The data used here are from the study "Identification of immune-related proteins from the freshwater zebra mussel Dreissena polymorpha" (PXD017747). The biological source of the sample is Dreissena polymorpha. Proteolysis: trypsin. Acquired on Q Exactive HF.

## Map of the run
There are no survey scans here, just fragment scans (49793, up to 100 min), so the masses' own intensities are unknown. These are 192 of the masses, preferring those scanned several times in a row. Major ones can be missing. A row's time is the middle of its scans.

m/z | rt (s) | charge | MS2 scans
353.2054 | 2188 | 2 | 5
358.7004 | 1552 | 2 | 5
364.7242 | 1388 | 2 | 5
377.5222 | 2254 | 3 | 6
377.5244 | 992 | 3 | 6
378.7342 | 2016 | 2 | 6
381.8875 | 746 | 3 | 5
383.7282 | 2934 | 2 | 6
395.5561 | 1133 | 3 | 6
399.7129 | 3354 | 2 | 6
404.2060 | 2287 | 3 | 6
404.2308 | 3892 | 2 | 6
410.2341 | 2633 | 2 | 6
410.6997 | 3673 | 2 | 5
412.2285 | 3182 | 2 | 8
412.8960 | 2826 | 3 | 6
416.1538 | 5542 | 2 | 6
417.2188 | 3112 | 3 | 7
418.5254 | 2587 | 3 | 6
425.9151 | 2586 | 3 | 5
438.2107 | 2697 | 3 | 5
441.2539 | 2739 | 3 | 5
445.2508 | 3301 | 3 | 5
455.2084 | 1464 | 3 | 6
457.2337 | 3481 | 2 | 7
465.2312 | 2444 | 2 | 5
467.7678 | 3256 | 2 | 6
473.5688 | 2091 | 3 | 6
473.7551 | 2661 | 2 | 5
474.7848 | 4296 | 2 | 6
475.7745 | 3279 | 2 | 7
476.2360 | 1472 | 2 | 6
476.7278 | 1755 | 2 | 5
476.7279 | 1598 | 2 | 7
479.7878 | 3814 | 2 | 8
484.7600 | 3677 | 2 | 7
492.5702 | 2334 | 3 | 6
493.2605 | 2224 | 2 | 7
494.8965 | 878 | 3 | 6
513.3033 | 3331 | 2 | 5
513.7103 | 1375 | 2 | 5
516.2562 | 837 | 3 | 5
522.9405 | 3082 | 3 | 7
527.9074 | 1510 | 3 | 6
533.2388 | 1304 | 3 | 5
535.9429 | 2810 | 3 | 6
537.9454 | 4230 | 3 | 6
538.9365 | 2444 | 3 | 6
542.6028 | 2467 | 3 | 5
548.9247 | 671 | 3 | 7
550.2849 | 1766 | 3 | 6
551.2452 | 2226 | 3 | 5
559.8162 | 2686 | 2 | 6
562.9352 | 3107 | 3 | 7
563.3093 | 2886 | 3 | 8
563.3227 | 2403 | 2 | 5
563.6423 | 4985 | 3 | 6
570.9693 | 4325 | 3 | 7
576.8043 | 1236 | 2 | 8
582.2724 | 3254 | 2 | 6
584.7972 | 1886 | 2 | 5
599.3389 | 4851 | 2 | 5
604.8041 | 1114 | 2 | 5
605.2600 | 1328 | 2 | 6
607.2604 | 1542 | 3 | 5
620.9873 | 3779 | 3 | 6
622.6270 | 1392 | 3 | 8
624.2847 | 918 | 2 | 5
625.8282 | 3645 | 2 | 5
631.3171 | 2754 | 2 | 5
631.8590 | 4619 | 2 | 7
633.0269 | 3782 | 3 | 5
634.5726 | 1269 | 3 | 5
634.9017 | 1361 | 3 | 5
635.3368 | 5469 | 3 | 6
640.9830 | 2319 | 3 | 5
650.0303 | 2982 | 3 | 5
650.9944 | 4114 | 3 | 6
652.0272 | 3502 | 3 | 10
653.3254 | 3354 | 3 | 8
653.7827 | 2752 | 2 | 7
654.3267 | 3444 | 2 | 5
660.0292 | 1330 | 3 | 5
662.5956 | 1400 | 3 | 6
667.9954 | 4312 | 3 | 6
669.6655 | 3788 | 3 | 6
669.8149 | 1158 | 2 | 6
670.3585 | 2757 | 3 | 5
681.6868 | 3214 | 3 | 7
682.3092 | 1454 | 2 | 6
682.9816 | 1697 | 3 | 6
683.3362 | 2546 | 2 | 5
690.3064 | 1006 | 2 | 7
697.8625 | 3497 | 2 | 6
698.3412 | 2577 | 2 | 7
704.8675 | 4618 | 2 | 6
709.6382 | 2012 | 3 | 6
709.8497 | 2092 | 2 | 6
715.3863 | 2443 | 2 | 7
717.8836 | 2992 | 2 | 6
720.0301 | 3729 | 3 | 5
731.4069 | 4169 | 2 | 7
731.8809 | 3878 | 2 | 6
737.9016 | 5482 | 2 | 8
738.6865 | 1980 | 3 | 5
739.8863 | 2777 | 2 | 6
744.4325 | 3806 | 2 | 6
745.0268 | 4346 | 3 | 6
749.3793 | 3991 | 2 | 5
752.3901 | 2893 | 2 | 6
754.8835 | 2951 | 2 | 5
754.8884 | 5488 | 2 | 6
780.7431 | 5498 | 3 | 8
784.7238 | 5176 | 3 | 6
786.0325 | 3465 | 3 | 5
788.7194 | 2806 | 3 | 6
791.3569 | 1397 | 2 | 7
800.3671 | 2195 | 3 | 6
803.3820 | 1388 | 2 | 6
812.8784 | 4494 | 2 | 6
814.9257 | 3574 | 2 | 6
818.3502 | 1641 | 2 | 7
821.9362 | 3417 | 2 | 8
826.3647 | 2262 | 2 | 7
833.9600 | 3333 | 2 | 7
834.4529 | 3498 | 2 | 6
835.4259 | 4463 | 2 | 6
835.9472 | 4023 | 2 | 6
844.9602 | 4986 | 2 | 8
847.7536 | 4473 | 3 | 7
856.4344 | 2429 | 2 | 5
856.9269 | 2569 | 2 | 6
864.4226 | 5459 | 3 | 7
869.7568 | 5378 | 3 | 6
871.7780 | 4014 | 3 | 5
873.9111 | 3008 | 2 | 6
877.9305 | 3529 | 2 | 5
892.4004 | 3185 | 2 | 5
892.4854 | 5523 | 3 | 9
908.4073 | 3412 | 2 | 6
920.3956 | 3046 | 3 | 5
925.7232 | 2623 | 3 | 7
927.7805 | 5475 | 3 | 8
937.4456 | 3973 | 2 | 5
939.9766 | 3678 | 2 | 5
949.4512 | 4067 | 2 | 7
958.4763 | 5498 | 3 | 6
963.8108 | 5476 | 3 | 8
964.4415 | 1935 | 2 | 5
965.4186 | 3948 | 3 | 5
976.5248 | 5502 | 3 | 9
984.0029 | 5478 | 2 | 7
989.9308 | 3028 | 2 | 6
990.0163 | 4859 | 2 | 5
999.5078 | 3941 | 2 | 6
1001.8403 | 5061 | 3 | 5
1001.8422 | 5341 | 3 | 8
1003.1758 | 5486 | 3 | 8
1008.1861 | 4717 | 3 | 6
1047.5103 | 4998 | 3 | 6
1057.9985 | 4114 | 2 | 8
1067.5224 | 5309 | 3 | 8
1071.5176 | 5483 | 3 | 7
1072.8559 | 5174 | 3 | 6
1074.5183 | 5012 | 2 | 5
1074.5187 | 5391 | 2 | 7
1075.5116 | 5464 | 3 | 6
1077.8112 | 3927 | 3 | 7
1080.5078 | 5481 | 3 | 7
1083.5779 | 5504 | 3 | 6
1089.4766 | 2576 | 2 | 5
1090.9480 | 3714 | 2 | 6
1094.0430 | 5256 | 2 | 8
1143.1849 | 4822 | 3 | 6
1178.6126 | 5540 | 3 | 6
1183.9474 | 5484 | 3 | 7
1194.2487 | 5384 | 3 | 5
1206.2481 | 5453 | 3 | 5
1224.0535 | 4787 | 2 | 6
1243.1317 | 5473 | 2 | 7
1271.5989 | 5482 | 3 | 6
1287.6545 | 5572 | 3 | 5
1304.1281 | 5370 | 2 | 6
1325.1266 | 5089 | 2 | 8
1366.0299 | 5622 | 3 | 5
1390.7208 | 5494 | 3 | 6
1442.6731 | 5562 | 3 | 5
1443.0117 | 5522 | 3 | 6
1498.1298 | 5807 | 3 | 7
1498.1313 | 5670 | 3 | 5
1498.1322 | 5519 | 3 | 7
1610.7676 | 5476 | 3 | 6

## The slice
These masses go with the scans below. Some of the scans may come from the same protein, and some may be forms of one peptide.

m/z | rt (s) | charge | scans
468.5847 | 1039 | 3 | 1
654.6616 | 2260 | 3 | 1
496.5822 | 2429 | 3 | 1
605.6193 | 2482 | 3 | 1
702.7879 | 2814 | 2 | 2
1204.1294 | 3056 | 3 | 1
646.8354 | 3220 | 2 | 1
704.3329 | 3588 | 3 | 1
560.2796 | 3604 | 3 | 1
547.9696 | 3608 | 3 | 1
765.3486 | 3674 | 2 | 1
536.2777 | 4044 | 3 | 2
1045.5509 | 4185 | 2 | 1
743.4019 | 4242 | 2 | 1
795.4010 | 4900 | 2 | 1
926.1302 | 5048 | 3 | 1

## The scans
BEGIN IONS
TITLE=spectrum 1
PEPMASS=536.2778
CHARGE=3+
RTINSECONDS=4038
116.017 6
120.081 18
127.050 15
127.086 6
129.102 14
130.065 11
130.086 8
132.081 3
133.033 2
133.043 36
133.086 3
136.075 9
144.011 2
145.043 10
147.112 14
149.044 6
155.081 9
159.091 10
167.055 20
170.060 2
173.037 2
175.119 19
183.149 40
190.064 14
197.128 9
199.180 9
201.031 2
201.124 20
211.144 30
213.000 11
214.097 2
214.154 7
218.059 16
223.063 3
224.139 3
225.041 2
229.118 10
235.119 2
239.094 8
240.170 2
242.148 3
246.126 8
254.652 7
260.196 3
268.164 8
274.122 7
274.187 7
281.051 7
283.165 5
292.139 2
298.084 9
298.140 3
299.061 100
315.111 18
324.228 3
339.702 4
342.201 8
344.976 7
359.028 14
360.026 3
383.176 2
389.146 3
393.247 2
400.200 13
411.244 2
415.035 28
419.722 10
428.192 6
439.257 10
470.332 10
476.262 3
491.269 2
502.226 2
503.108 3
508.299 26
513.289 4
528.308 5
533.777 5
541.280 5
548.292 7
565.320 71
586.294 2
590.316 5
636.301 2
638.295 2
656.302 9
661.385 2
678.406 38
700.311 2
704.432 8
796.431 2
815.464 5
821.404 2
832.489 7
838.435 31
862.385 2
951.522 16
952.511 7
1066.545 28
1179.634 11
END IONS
Matched peaks:
  175.119 y1
  274.187 y2
  411.244 y3
  508.299 y4
  254.652 y4 2+
  565.320 y5
  283.165 y5 2+
  678.406 y6
  339.702 y6 2+
  838.435 y7
  419.722 y7 2+
  951.522 y8
  476.262 y8 2+
  1066.545 y9
  533.777 y9 2+
  1179.634 y10
  590.316 y10 2+
  218.059 b2
  315.111 b3
  428.192 b4
  541.280 b5
  656.302 b6
  491.269 y4-NH3
  548.292 y5-NH3
  661.385 y6-NH3
  821.404 y7-NH3
  638.295 b6-H2O
  133.043 a1
  190.064 a2
  400.200 a4
  513.289 a5
  268.164 GPL internal
  292.139 GPH internal
  324.228 PLI internal
  342.201 LID internal
  389.146 DLC[Carbamidomethyl] internal
  439.257 PLID internal
Peptide call: C[Carbamidomethyl]GPLIDLC[Carbamidomethyl]LGPHVR [0.99]

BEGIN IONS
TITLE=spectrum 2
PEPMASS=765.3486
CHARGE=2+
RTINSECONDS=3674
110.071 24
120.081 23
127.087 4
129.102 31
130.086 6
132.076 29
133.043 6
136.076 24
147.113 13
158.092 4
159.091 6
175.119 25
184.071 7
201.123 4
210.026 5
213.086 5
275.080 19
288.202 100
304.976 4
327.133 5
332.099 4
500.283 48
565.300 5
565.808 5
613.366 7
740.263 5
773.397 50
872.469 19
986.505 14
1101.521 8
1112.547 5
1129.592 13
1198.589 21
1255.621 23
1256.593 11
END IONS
Matched peaks:
  175.119 y1
  288.202 y2
  500.283 y4
  613.366 y5
  773.397 y6
  872.469 y7
  986.505 y8
  1101.521 y9
  1198.589 y10
  1255.621 y11
  275.080 b2
  332.099 b3
  158.092 y1-NH3
  740.263 b7-NH3
  213.086 PD internal
  327.133 PDN internal
  133.043 imm. C(cam)
Peptide call: NC[Carbamidomethyl]GPDNVC[Carbamidomethyl]IPDLR [0.99]

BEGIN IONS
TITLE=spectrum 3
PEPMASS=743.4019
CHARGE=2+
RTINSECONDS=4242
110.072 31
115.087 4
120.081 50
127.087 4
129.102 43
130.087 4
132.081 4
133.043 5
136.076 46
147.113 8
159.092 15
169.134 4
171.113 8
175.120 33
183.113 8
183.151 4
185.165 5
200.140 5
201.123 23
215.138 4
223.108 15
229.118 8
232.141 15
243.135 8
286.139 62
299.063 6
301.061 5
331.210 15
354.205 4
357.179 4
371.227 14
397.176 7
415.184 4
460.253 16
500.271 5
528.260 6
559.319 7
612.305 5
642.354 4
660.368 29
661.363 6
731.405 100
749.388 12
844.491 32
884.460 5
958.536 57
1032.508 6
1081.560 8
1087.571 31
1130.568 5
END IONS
Matched peaks:
  175.120 y1
  232.141 y2
  331.210 y3
  460.253 y4
  559.319 y5
  660.368 y6
  731.405 y7
  844.491 y8
  958.536 y9
  1087.571 y10
  171.113 b2
  286.139 b3
  528.260 b5
  642.354 y6-H2O
  500.271 a5
  183.113 TV-H2O internal
  201.123 TV internal
  215.138 LE-CO internal
  229.118 DL internal
  243.135 LE internal
  357.179 LEN internal
  415.184 GDLE internal
Peptide call: LGDLENIATVEVGR [0.99]

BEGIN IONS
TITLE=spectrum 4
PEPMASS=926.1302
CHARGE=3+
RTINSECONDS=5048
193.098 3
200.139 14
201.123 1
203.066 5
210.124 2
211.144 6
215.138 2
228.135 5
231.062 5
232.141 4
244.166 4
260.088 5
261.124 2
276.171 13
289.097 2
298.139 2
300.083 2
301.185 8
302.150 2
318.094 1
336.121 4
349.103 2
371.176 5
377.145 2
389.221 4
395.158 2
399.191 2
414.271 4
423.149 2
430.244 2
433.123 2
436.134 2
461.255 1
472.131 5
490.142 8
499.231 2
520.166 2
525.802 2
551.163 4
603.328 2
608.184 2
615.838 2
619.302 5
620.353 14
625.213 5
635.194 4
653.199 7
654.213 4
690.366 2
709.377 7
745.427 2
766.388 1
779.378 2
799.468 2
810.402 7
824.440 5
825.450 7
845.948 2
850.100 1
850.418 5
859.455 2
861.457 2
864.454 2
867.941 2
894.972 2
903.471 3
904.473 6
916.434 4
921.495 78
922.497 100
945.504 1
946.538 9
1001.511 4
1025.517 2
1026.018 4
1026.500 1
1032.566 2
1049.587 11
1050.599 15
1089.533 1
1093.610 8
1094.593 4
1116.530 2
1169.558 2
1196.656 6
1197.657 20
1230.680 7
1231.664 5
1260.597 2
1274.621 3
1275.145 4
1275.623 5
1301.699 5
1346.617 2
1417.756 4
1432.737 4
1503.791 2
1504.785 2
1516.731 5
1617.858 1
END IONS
Matched peaks:
  244.166 y2
  301.185 y3
  414.271 y4
  799.468 y8
  946.538 y9
  1093.610 y10
  1230.680 y11
  615.838 y11 2+
  1301.699 y12
  1432.737 y13
  1503.791 y14
  859.455 y16 2+
  894.972 y17 2+
  945.504 y18 2+
  1025.517 y19 2+
  1089.533 y20 2+
  1169.558 y21 2+
  1274.621 y23 2+
  228.135 b2
  210.124 b2-H2O
  200.139 a2
  1026.018 y19 2+ iso1
  1504.785 y14 iso1
Peptide call: QVPLC[Carbamidomethyl]QC[Carbamidomethyl]TATLAMAHFFSANILGPK at M+1 [0.99]

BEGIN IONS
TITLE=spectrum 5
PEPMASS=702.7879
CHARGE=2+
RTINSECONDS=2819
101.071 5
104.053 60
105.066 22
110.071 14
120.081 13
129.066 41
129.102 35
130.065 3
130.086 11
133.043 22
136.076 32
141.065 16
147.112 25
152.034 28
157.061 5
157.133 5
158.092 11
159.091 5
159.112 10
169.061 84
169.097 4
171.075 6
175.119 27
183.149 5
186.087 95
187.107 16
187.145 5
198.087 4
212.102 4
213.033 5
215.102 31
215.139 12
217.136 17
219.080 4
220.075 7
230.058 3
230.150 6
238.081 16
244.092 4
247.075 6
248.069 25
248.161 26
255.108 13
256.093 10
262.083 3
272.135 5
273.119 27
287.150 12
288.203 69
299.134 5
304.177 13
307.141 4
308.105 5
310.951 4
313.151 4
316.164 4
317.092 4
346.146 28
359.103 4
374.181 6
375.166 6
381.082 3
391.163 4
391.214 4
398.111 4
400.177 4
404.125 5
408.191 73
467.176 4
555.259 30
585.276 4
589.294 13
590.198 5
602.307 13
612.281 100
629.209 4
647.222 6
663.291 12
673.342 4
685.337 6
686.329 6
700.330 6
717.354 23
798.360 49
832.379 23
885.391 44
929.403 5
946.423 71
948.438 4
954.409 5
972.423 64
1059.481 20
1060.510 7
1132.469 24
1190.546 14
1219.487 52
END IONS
Matched peaks:
  147.112 y1
  248.161 y2
  408.191 y3
  555.259 y4
  612.281 y5
  798.360 y6
  885.391 y7
  972.423 y8
  1219.487 y10
  186.087 b2
  273.119 b3
  129.102 y1-H2O
  130.086 y1-NH3
  230.150 y2-H2O
  391.163 y3-NH3
  954.409 y8-H2O
  169.061 b2-NH3
  255.108 b3-H2O
  256.093 b3-NH3
  158.092 a2
  220.075 SC[Carbamidomethyl]-CO internal
  230.058 SC[Carbamidomethyl]-H2O internal
  248.069 SC[Carbamidomethyl] internal
  262.083 C[Carbamidomethyl]T internal
  308.105 FC[Carbamidomethyl] internal
  101.071 imm. Q
  120.081 imm. F
  133.043 imm. C(cam)
  159.091 imm. W
Peptide call: GQSC[Carbamidomethyl]SSWGFC[Carbamidomethyl]TK [0.99]

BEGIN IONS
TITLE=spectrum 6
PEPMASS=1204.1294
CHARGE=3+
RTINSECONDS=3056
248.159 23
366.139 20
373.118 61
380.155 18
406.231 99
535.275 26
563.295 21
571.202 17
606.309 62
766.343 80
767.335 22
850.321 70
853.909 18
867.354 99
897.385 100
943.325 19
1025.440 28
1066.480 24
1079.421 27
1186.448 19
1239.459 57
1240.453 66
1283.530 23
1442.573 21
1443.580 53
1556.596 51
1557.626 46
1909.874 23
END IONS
Matched peaks:
  248.159 y2
  406.231 y4
  535.275 y5
  606.309 y6
  766.343 y7
  897.385 y8
  1025.440 y9
  1442.573 y12
  1556.596 y13
  867.354 b7
  1079.421 b9
  1239.459 b10
  850.321 b7-NH3
  373.118 PDC[Carbamidomethyl] internal
  1240.453 b10 iso1
  1443.580 y12 iso1
Peptide call: KFMC[Carbamidomethyl]DANPDC[Carbamidomethyl]PDQ[Deamidated]DDELNC[Carbamidomethyl]EQQMC[Carbamidomethyl]AEGTTK at M+2 [0.40]; or KFMC[Carbamidomethyl]DANPDC[Carbamidomethyl]PDQDDELNC[Carbamidomethyl]EQQMC[Carbamidomethyl]AEGTTK at M+3 [0.25]; or KFMC[Carbamidomethyl]DANPDC[Carbamidomethyl]PDQDDELN[Deamidated]C[Carbamidomethyl]EQQMC[Carbamidomethyl]AEGTTK at M+2 [0.15]; or KFMC[Carbamidomethyl]DANPDC[Carbamidomethyl]PDQDDELNC[Carbamidomethyl]EQ[Deamidated]QMC[Carbamidomethyl]AEGTTK at M+2 [0.10]

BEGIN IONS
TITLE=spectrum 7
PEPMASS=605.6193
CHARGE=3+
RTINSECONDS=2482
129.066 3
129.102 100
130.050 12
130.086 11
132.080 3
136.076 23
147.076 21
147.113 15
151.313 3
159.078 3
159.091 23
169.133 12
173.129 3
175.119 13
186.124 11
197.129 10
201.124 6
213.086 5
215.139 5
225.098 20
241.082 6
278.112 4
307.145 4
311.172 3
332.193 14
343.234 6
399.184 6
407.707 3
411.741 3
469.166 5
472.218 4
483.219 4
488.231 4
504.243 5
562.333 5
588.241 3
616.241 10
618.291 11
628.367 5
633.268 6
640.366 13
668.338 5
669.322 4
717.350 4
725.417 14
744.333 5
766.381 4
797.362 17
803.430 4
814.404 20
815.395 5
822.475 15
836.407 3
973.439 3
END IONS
Matched peaks:
  147.076 y1
  332.193 y3
  504.243 y5
  618.291 y6
  717.350 y7
  814.404 y8
  407.707 y8 2+
  225.098 b2
  469.166 b4
  616.241 b5
  744.333 b6
  129.066 y1-H2O
  130.050 y1-NH3
  797.362 b7-H2O
  399.184 b7-H2O 2+
  588.241 a5
  311.172 PVN internal
  483.219 PVNGN[Deamidated] internal
  159.091 imm. W
Peptide call: HSDEFKAWPVNGN[Deamidated]GKQ [0.95]

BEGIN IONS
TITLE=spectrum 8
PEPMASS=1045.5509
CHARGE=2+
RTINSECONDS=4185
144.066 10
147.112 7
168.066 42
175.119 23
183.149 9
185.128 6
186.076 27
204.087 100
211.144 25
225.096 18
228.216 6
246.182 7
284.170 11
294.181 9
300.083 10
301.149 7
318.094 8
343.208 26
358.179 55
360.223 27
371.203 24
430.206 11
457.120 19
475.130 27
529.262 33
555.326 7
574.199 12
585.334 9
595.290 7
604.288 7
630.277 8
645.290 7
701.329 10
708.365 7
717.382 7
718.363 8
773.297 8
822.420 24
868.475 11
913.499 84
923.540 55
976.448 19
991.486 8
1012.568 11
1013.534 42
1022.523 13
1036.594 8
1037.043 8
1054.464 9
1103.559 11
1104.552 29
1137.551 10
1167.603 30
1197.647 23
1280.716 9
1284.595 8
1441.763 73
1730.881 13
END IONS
Matched peaks:
  147.112 y1
  246.182 y2
  360.223 y4
  604.288 y6
  717.382 y7
  913.499 y9
  1012.568 y10
  1197.647 y12
  1441.763 y14
  1730.881 b15
  371.203 b3-H2O
  1037.043 parent-NH3 2+
  358.179 PLM[Oxidation] internal
  430.206 PFGQ internal
Peptide call: YKPLM[Oxidation]PFGQVPVIEDGGVK [0.99]

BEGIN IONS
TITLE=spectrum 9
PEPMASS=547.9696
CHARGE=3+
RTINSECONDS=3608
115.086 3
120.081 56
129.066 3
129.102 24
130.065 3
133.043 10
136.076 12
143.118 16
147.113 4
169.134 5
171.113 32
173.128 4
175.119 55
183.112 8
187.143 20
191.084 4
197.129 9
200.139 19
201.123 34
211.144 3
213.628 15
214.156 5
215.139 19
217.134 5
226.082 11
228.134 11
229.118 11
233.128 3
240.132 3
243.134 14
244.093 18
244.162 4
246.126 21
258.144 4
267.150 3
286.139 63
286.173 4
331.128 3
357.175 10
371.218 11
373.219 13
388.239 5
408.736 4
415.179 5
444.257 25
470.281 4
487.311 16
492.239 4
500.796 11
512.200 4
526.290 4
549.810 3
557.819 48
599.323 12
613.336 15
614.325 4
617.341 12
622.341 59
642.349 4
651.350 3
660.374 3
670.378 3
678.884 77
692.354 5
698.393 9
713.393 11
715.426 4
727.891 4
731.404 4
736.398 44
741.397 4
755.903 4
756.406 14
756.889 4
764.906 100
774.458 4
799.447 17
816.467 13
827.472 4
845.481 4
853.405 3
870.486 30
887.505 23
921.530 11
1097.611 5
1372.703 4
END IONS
Compared with scan 3, this peptide measures about 156.10 Da heavier. Recurring here: that scan's b2, b3 and y1. Moved by the same mass: that scan's y2 to 388.239 (y3 here), y3 to 487.311 (y4 here), y5 to 715.426 (y6 here), y6 to 816.467 (y7 here), y7 to 887.505 (y8 here).
Matched peaks:
  175.119 y1
  388.239 y3
  487.311 y4
  715.426 y6
  816.467 y7
  408.736 y7 2+
  887.505 y8
  444.257 y8 2+
  500.796 y9 2+
  557.819 y10 2+
  622.341 y11 2+
  678.884 y12 2+
  736.398 y13 2+
  764.906 y14 2+
  171.113 b2
  286.139 b3
  371.218 y3-NH3
  470.281 y4-NH3
  599.323 y5-NH3
  698.393 y6-NH3
  799.447 y7-NH3
  870.486 y8-NH3
  1097.611 y10-NH3
  613.336 y11-H2O 2+
  727.891 y13-NH3 2+
  755.903 y14-H2O 2+
  143.118 a2
  258.144 a3
  173.128 TV-CO internal
  183.112 TV-H2O internal
  200.139 NI-CO internal
  201.123 TV internal
  215.139 LE-CO internal
  226.082 EN-H2O internal
  228.134 NI internal
  229.118 DL internal
  243.134 LE internal
  244.093 EN internal
  357.175 LEN internal
  415.179 GDLE internal
Peptide call: LGDLENIATVEVGRR [0.99]

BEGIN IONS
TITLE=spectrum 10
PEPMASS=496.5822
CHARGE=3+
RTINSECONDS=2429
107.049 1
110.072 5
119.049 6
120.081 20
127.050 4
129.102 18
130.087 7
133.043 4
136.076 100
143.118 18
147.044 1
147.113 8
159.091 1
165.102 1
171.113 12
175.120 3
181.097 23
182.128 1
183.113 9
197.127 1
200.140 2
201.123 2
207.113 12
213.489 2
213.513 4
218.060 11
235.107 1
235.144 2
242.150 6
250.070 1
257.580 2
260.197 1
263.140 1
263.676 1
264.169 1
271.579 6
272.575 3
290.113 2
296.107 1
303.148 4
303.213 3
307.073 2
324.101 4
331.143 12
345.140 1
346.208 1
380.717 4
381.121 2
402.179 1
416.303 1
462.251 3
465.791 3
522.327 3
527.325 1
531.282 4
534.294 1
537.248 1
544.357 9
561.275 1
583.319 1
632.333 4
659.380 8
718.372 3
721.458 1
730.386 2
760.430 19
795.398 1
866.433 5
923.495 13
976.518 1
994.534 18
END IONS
Matched peaks: none
Peptide call: unknown

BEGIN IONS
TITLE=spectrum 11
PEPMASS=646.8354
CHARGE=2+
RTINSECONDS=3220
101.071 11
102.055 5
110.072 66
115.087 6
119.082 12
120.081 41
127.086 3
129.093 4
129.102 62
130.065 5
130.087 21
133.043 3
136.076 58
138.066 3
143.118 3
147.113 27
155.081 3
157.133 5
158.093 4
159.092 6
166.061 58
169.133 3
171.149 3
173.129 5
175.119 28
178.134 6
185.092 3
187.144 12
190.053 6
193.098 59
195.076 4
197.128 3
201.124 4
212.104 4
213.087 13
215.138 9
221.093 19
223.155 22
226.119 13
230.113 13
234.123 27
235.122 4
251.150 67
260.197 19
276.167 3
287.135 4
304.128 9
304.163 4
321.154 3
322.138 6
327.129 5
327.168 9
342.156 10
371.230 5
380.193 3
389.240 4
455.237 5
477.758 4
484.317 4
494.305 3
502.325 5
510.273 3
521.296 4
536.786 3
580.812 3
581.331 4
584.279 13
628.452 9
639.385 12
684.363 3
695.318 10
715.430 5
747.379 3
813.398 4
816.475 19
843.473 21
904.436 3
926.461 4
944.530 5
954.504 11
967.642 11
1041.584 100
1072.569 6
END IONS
Matched peaks:
  147.113 y1
  260.197 y2
  389.240 y3
  502.325 y4
  639.385 y5
  843.473 y7
  1072.569 y9
  536.786 y9 2+
  221.093 b2
  322.138 b3
  904.436 b8
  129.102 y1-H2O
  130.087 y1-NH3
  371.230 y3-H2O
  484.317 y4-H2O
  954.504 y8-NH3
  477.758 y8-NH3 2+
  304.128 b3-H2O
  193.098 a2
  287.135 TQG internal
  342.156 GFH internal
  380.193 HLE internal
  455.237 GFHL internal
  101.071 imm. Q
  102.055 imm. E
  110.072 imm. H
  120.081 imm. F
  136.076 imm. Y
Peptide call: GYTQGFHLELK [0.99]

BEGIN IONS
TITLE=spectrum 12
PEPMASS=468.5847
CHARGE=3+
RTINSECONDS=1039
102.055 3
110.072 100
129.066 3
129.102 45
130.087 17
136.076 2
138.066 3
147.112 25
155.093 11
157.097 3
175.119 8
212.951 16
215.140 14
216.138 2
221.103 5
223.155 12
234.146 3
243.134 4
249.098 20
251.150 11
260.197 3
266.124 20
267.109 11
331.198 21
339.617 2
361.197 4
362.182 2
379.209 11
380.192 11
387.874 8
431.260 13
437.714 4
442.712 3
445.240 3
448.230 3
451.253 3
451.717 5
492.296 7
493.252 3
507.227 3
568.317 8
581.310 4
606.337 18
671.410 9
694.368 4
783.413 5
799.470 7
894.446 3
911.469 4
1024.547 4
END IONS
Matched peaks:
  147.112 y1
  260.197 y2
  431.260 y4
  216.138 y4 2+
  568.317 y5
  783.413 y7
  911.469 y8
  1024.547 y9
  581.310 y10 2+
  387.874 y10 3+
  243.134 b2
  380.192 b3
  129.102 y1-H2O
  130.087 y1-NH3
  894.446 y8-NH3
  362.182 b3-H2O
  215.140 a2
  223.155 HL-CO internal
  249.098 EH-H2O internal
  251.150 HL internal
  267.109 EH internal
  379.209 HLQ internal
  493.252 HLQN internal
  102.055 imm. E
  110.072 imm. H
Peptide call: IEHLQNTHGNLK [0.99]

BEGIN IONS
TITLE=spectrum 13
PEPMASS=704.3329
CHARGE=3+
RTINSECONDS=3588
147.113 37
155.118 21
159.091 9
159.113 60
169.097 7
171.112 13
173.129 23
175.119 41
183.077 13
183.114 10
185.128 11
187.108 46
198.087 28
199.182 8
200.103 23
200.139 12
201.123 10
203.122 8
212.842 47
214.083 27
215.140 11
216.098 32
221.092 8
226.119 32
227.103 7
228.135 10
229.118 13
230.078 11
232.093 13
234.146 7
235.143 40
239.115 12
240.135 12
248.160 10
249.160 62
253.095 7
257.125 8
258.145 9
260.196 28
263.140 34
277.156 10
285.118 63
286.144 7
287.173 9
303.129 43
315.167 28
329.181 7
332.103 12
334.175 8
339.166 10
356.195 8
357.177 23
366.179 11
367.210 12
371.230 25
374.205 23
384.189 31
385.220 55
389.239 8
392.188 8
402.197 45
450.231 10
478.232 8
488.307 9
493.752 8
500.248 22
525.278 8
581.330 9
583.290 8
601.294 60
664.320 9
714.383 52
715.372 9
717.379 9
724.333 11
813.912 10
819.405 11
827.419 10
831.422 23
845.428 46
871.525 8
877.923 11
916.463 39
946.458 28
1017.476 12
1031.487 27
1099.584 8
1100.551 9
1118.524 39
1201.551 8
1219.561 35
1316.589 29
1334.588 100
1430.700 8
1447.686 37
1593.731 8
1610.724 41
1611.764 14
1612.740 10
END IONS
Matched peaks:
  147.113 y1
  248.160 y2
  385.220 y3
  500.248 y4
  601.294 y5
  714.383 y6
  845.428 y7
  916.463 y8
  1031.487 y9
  1118.524 y10
  1219.561 y11
  1334.588 y12
  1447.686 y13
  724.333 y13 2+
  1610.724 y14
  187.108 b2
  402.197 b5
  664.320 b7
  1611.764 b16
  367.210 y3-H2O
  583.290 y5-H2O
  827.419 y7-H2O
  1201.551 y11-H2O
  1316.589 y12-H2O
  169.097 b2-H2O
  226.119 b3-H2O
  384.189 b5-H2O
  1593.731 b16-H2O
  159.113 a2
  374.205 a5
  171.112 AV internal
  198.087 GSA-H2O internal
  201.123 ID-CO internal
  214.083 SGS-H2O internal
  215.140 LT internal
  216.098 GSA internal
  229.118 ID internal
  232.093 SGS internal
  235.143 VY-CO internal
  239.115 HT internal
  240.135 SAV-H2O internal
  249.160 YI-CO internal
  253.095 DH internal
  258.145 SAV internal
  263.140 VY internal
  277.156 YI internal
  303.129 SGSA internal
  315.167 GSAV internal
  334.175 AVY internal
Peptide call: VSGSAVYIDTSDAMLTDHTK [0.90]

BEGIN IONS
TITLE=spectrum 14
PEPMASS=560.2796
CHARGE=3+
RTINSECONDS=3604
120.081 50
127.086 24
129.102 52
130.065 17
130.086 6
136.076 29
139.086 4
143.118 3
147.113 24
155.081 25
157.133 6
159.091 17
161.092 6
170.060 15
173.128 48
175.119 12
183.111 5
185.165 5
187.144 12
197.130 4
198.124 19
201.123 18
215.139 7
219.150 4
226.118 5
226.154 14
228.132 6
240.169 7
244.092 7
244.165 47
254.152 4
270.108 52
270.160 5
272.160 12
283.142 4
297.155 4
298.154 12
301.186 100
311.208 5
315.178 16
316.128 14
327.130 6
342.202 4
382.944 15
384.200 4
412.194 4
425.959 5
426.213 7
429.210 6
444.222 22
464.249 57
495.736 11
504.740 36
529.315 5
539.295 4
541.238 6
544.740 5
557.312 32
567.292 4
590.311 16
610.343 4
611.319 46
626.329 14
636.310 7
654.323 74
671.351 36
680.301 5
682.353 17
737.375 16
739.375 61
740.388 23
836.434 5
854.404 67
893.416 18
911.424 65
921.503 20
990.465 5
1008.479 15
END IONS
Matched peaks:
  147.113 y1
  244.165 y2
  301.186 y3
  464.249 y4
  611.319 y5
  682.353 y6
  739.375 y7
  854.404 y8
  911.424 y9
  1008.479 y10
  504.740 y10 2+
  315.178 b2
  444.222 b3
  557.312 b4
  671.351 b5
  129.102 y1-H2O
  130.086 y1-NH3
  226.154 y2-H2O
  893.416 y9-H2O
  990.465 y10-H2O
  495.736 y10-H2O 2+
  298.154 b2-NH3
  426.213 b3-H2O
  539.295 b4-H2O
  654.323 b5-NH3
  529.315 a4
  127.086 PG-CO internal
  155.081 PG internal
  228.132 LN internal
  244.092 DGA internal
  270.108 PGD internal
  316.128 WE internal
  327.130 PGDG internal
  429.210 WEL internal
  120.081 imm. F
  136.076 imm. Y
  159.091 imm. W
Peptide call: KWELNPGDGAFYGPK [0.99]

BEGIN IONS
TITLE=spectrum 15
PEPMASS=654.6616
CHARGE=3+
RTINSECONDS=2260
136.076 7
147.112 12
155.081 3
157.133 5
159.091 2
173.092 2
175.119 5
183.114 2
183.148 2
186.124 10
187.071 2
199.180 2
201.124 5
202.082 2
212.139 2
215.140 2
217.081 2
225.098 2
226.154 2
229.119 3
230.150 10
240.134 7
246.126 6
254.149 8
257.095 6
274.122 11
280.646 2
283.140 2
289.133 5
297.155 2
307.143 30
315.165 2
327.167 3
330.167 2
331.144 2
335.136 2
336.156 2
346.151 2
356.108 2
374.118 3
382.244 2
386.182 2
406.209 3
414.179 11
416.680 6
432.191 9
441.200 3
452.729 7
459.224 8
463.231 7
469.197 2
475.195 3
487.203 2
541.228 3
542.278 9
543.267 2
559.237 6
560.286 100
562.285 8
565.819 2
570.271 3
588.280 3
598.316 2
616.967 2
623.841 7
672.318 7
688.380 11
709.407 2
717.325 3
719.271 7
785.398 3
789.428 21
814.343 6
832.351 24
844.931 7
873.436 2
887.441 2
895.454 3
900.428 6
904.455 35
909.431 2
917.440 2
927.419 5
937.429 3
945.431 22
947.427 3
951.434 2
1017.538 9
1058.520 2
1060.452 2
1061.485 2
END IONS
Matched peaks:
  147.112 y1
  307.143 y2
  406.209 y3
  463.231 y4
  560.286 y5
  280.646 y5 2+
  688.380 y6
  789.428 y7
  904.455 y8
  452.729 y8 2+
  1017.538 y9
  565.819 y10 2+
  844.931 y15 2+
  616.967 y16 3+
  274.122 b2
  331.144 b3
  588.280 b5
  717.325 b6
  832.351 b7
  416.680 b7 2+
  945.431 b8
  1058.520 b9
  289.133 y2-H2O
  570.271 b5-H2O
  814.343 b7-H2O
  927.419 b8-H2O
  246.126 a2
  917.440 a8
  155.081 PG internal
  186.124 GK internal
  201.124 DL-CO internal
  212.139 TK-H2O internal
  217.081 DT internal
  226.154 KP internal
  229.119 DL internal
  230.150 TK internal
  254.149 PGV internal
  297.155 GKE-H2O internal
  315.165 GKE internal
  330.167 IDT internal
  356.108 EED-H2O internal
  374.118 EED internal
  382.244 KPGV internal
  414.179 PGVC[Carbamidomethyl] internal
  475.195 C[Carbamidomethyl]GKE internal
  487.203 EEDL internal
Peptide call: LC[Carbamidomethyl]GKEEDLIDTKPGVC[Carbamidomethyl]K [0.75]

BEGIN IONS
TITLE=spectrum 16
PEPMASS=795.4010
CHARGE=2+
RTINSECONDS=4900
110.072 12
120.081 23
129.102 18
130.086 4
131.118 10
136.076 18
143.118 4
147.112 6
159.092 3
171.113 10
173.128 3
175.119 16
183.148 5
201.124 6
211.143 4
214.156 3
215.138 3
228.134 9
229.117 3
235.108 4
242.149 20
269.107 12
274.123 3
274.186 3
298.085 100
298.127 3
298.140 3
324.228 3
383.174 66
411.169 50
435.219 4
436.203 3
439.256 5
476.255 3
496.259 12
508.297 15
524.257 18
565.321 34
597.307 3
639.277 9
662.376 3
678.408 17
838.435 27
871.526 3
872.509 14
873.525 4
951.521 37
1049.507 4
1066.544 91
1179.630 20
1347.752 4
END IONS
Compared with scan 1, this peptide measures about 17.02 Da lighter. Shared peaks include scan 1's y2, y4, y5, y6, y7, y8, y9 and y10. Moved by the same mass: scan 1's b3 to 298.085, b4 to 411.169, b5 to 524.257, b6 to 639.277.
Matched peaks:
  175.119 y1
  274.186 y2
  508.297 y4
  565.321 y5
  678.408 y6
  838.435 y7
  951.521 y8
  1066.544 y9
  1179.630 y10
  298.085 b3
  411.169 b4
  524.257 b5
  639.277 b6
  1049.507 y9-NH3
  383.174 a4
  496.259 a5
  143.118 LG-CO internal
  171.113 LG internal
  183.148 PL-CO internal
  201.124 ID-CO internal
  211.143 PL internal
  229.117 ID internal
  274.123 LC[Carbamidomethyl] internal
  324.228 PLI internal
  439.256 PLID internal
  110.072 imm. H
Peptide call: C[Pyro-carbamidomethyl]GPLIDLC[Carbamidomethyl]LGPHVR [0.70]

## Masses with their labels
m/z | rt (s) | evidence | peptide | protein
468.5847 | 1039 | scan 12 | IEHLQNTHGNLK | C1q domain-containing protein (A0A9D4IUK5)
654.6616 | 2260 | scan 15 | LC[Carbamidomethyl]GKEEDLIDTKPGVC[Carbamidomethyl]K (uncertain) | -
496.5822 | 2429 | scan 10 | unlabelled | -
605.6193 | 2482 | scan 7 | HSDEFKAWPVNGN[Deamidated]GKQ | glutathione transferase (A0A9D4CEL0)
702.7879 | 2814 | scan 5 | GQSC[Carbamidomethyl]SSWGFC[Carbamidomethyl]TK | Uncharacterized protein (A0A9D4L074)
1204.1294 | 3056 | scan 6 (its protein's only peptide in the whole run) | KFMC[Carbamidomethyl]DANPDC[Carbamidomethyl]PDQ[Deamidated]DDELNC[Carbamidomethyl]EQQMC[Carbamidomethyl]AEGTTK at M+2 (uncertain) | Uncharacterized protein (A0A9D4HZT8) (rests on one peptide)
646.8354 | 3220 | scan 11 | GYTQGFHLELK | Uncharacterized protein (A0A9D4RSC7)
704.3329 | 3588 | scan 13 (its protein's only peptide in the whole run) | VSGSAVYIDTSDAMLTDHTK | Uncharacterized protein (A0A9D4HZT8) (rests on one peptide)
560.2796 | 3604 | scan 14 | KWELNPGDGAFYGPK | threonine--tRNA ligase (A0A9D4DAY6)
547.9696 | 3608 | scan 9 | LGDLENIATVEVGRR | C1q domain-containing protein (A0A9D4IUK5)
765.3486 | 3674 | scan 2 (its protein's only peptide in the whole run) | NC[Carbamidomethyl]GPDNVC[Carbamidomethyl]IPDLR | Integrin alpha-2 domain-containing protein (A0A9D3Y583) (rests on one peptide)
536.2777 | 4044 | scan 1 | C[Carbamidomethyl]GPLIDLC[Carbamidomethyl]LGPHVR | threonine--tRNA ligase (A0A9D4DAY6)
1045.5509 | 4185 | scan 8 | YKPLM[Oxidation]PFGQVPVIEDGGVK | glutathione transferase (A0A9D4CEL0)
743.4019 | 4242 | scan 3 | LGDLENIATVEVGR | C1q domain-containing protein (A0A9D4IUK5)
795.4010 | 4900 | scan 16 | C[Pyro-carbamidomethyl]GPLIDLC[Carbamidomethyl]LGPHVR (uncertain) | threonine--tRNA ligase (A0A9D4DAY6), if the peptide is right
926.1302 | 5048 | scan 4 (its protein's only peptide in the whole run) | QVPLC[Carbamidomethyl]QC[Carbamidomethyl]TATLAMAHFFSANILGPK at M+1 | Uncharacterized protein (A0A9D4HZT8) (rests on one peptide)

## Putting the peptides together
- Scans 1 and 14: 2 peptides of threonine--tRNA ligase (DPMN_048285, A0A9D4DAY6). These scans cover residues 228-241 and 503-517 of its 703 residues. Scan 16 may belong here too.
- Scans 3, 9 and 12: 3 peptides of C1q domain-containing protein (DPMN_162616, A0A9D4IUK5). These scans cover residues 118-132 and 204-215 of its 473 residues.
- Scans 4, 6 and 13: 3 peptides of Uncharacterized protein (DPMN_045321, A0A9D4HZT8). These scans cover residues 43-87 and 167-196 of its 431 residues.
- Scans 7 and 8: 2 peptides of glutathione transferase (DPMN_049577, A0A9D4CEL0). These scans cover residues 209-227 and 358-373 of its 373 residues.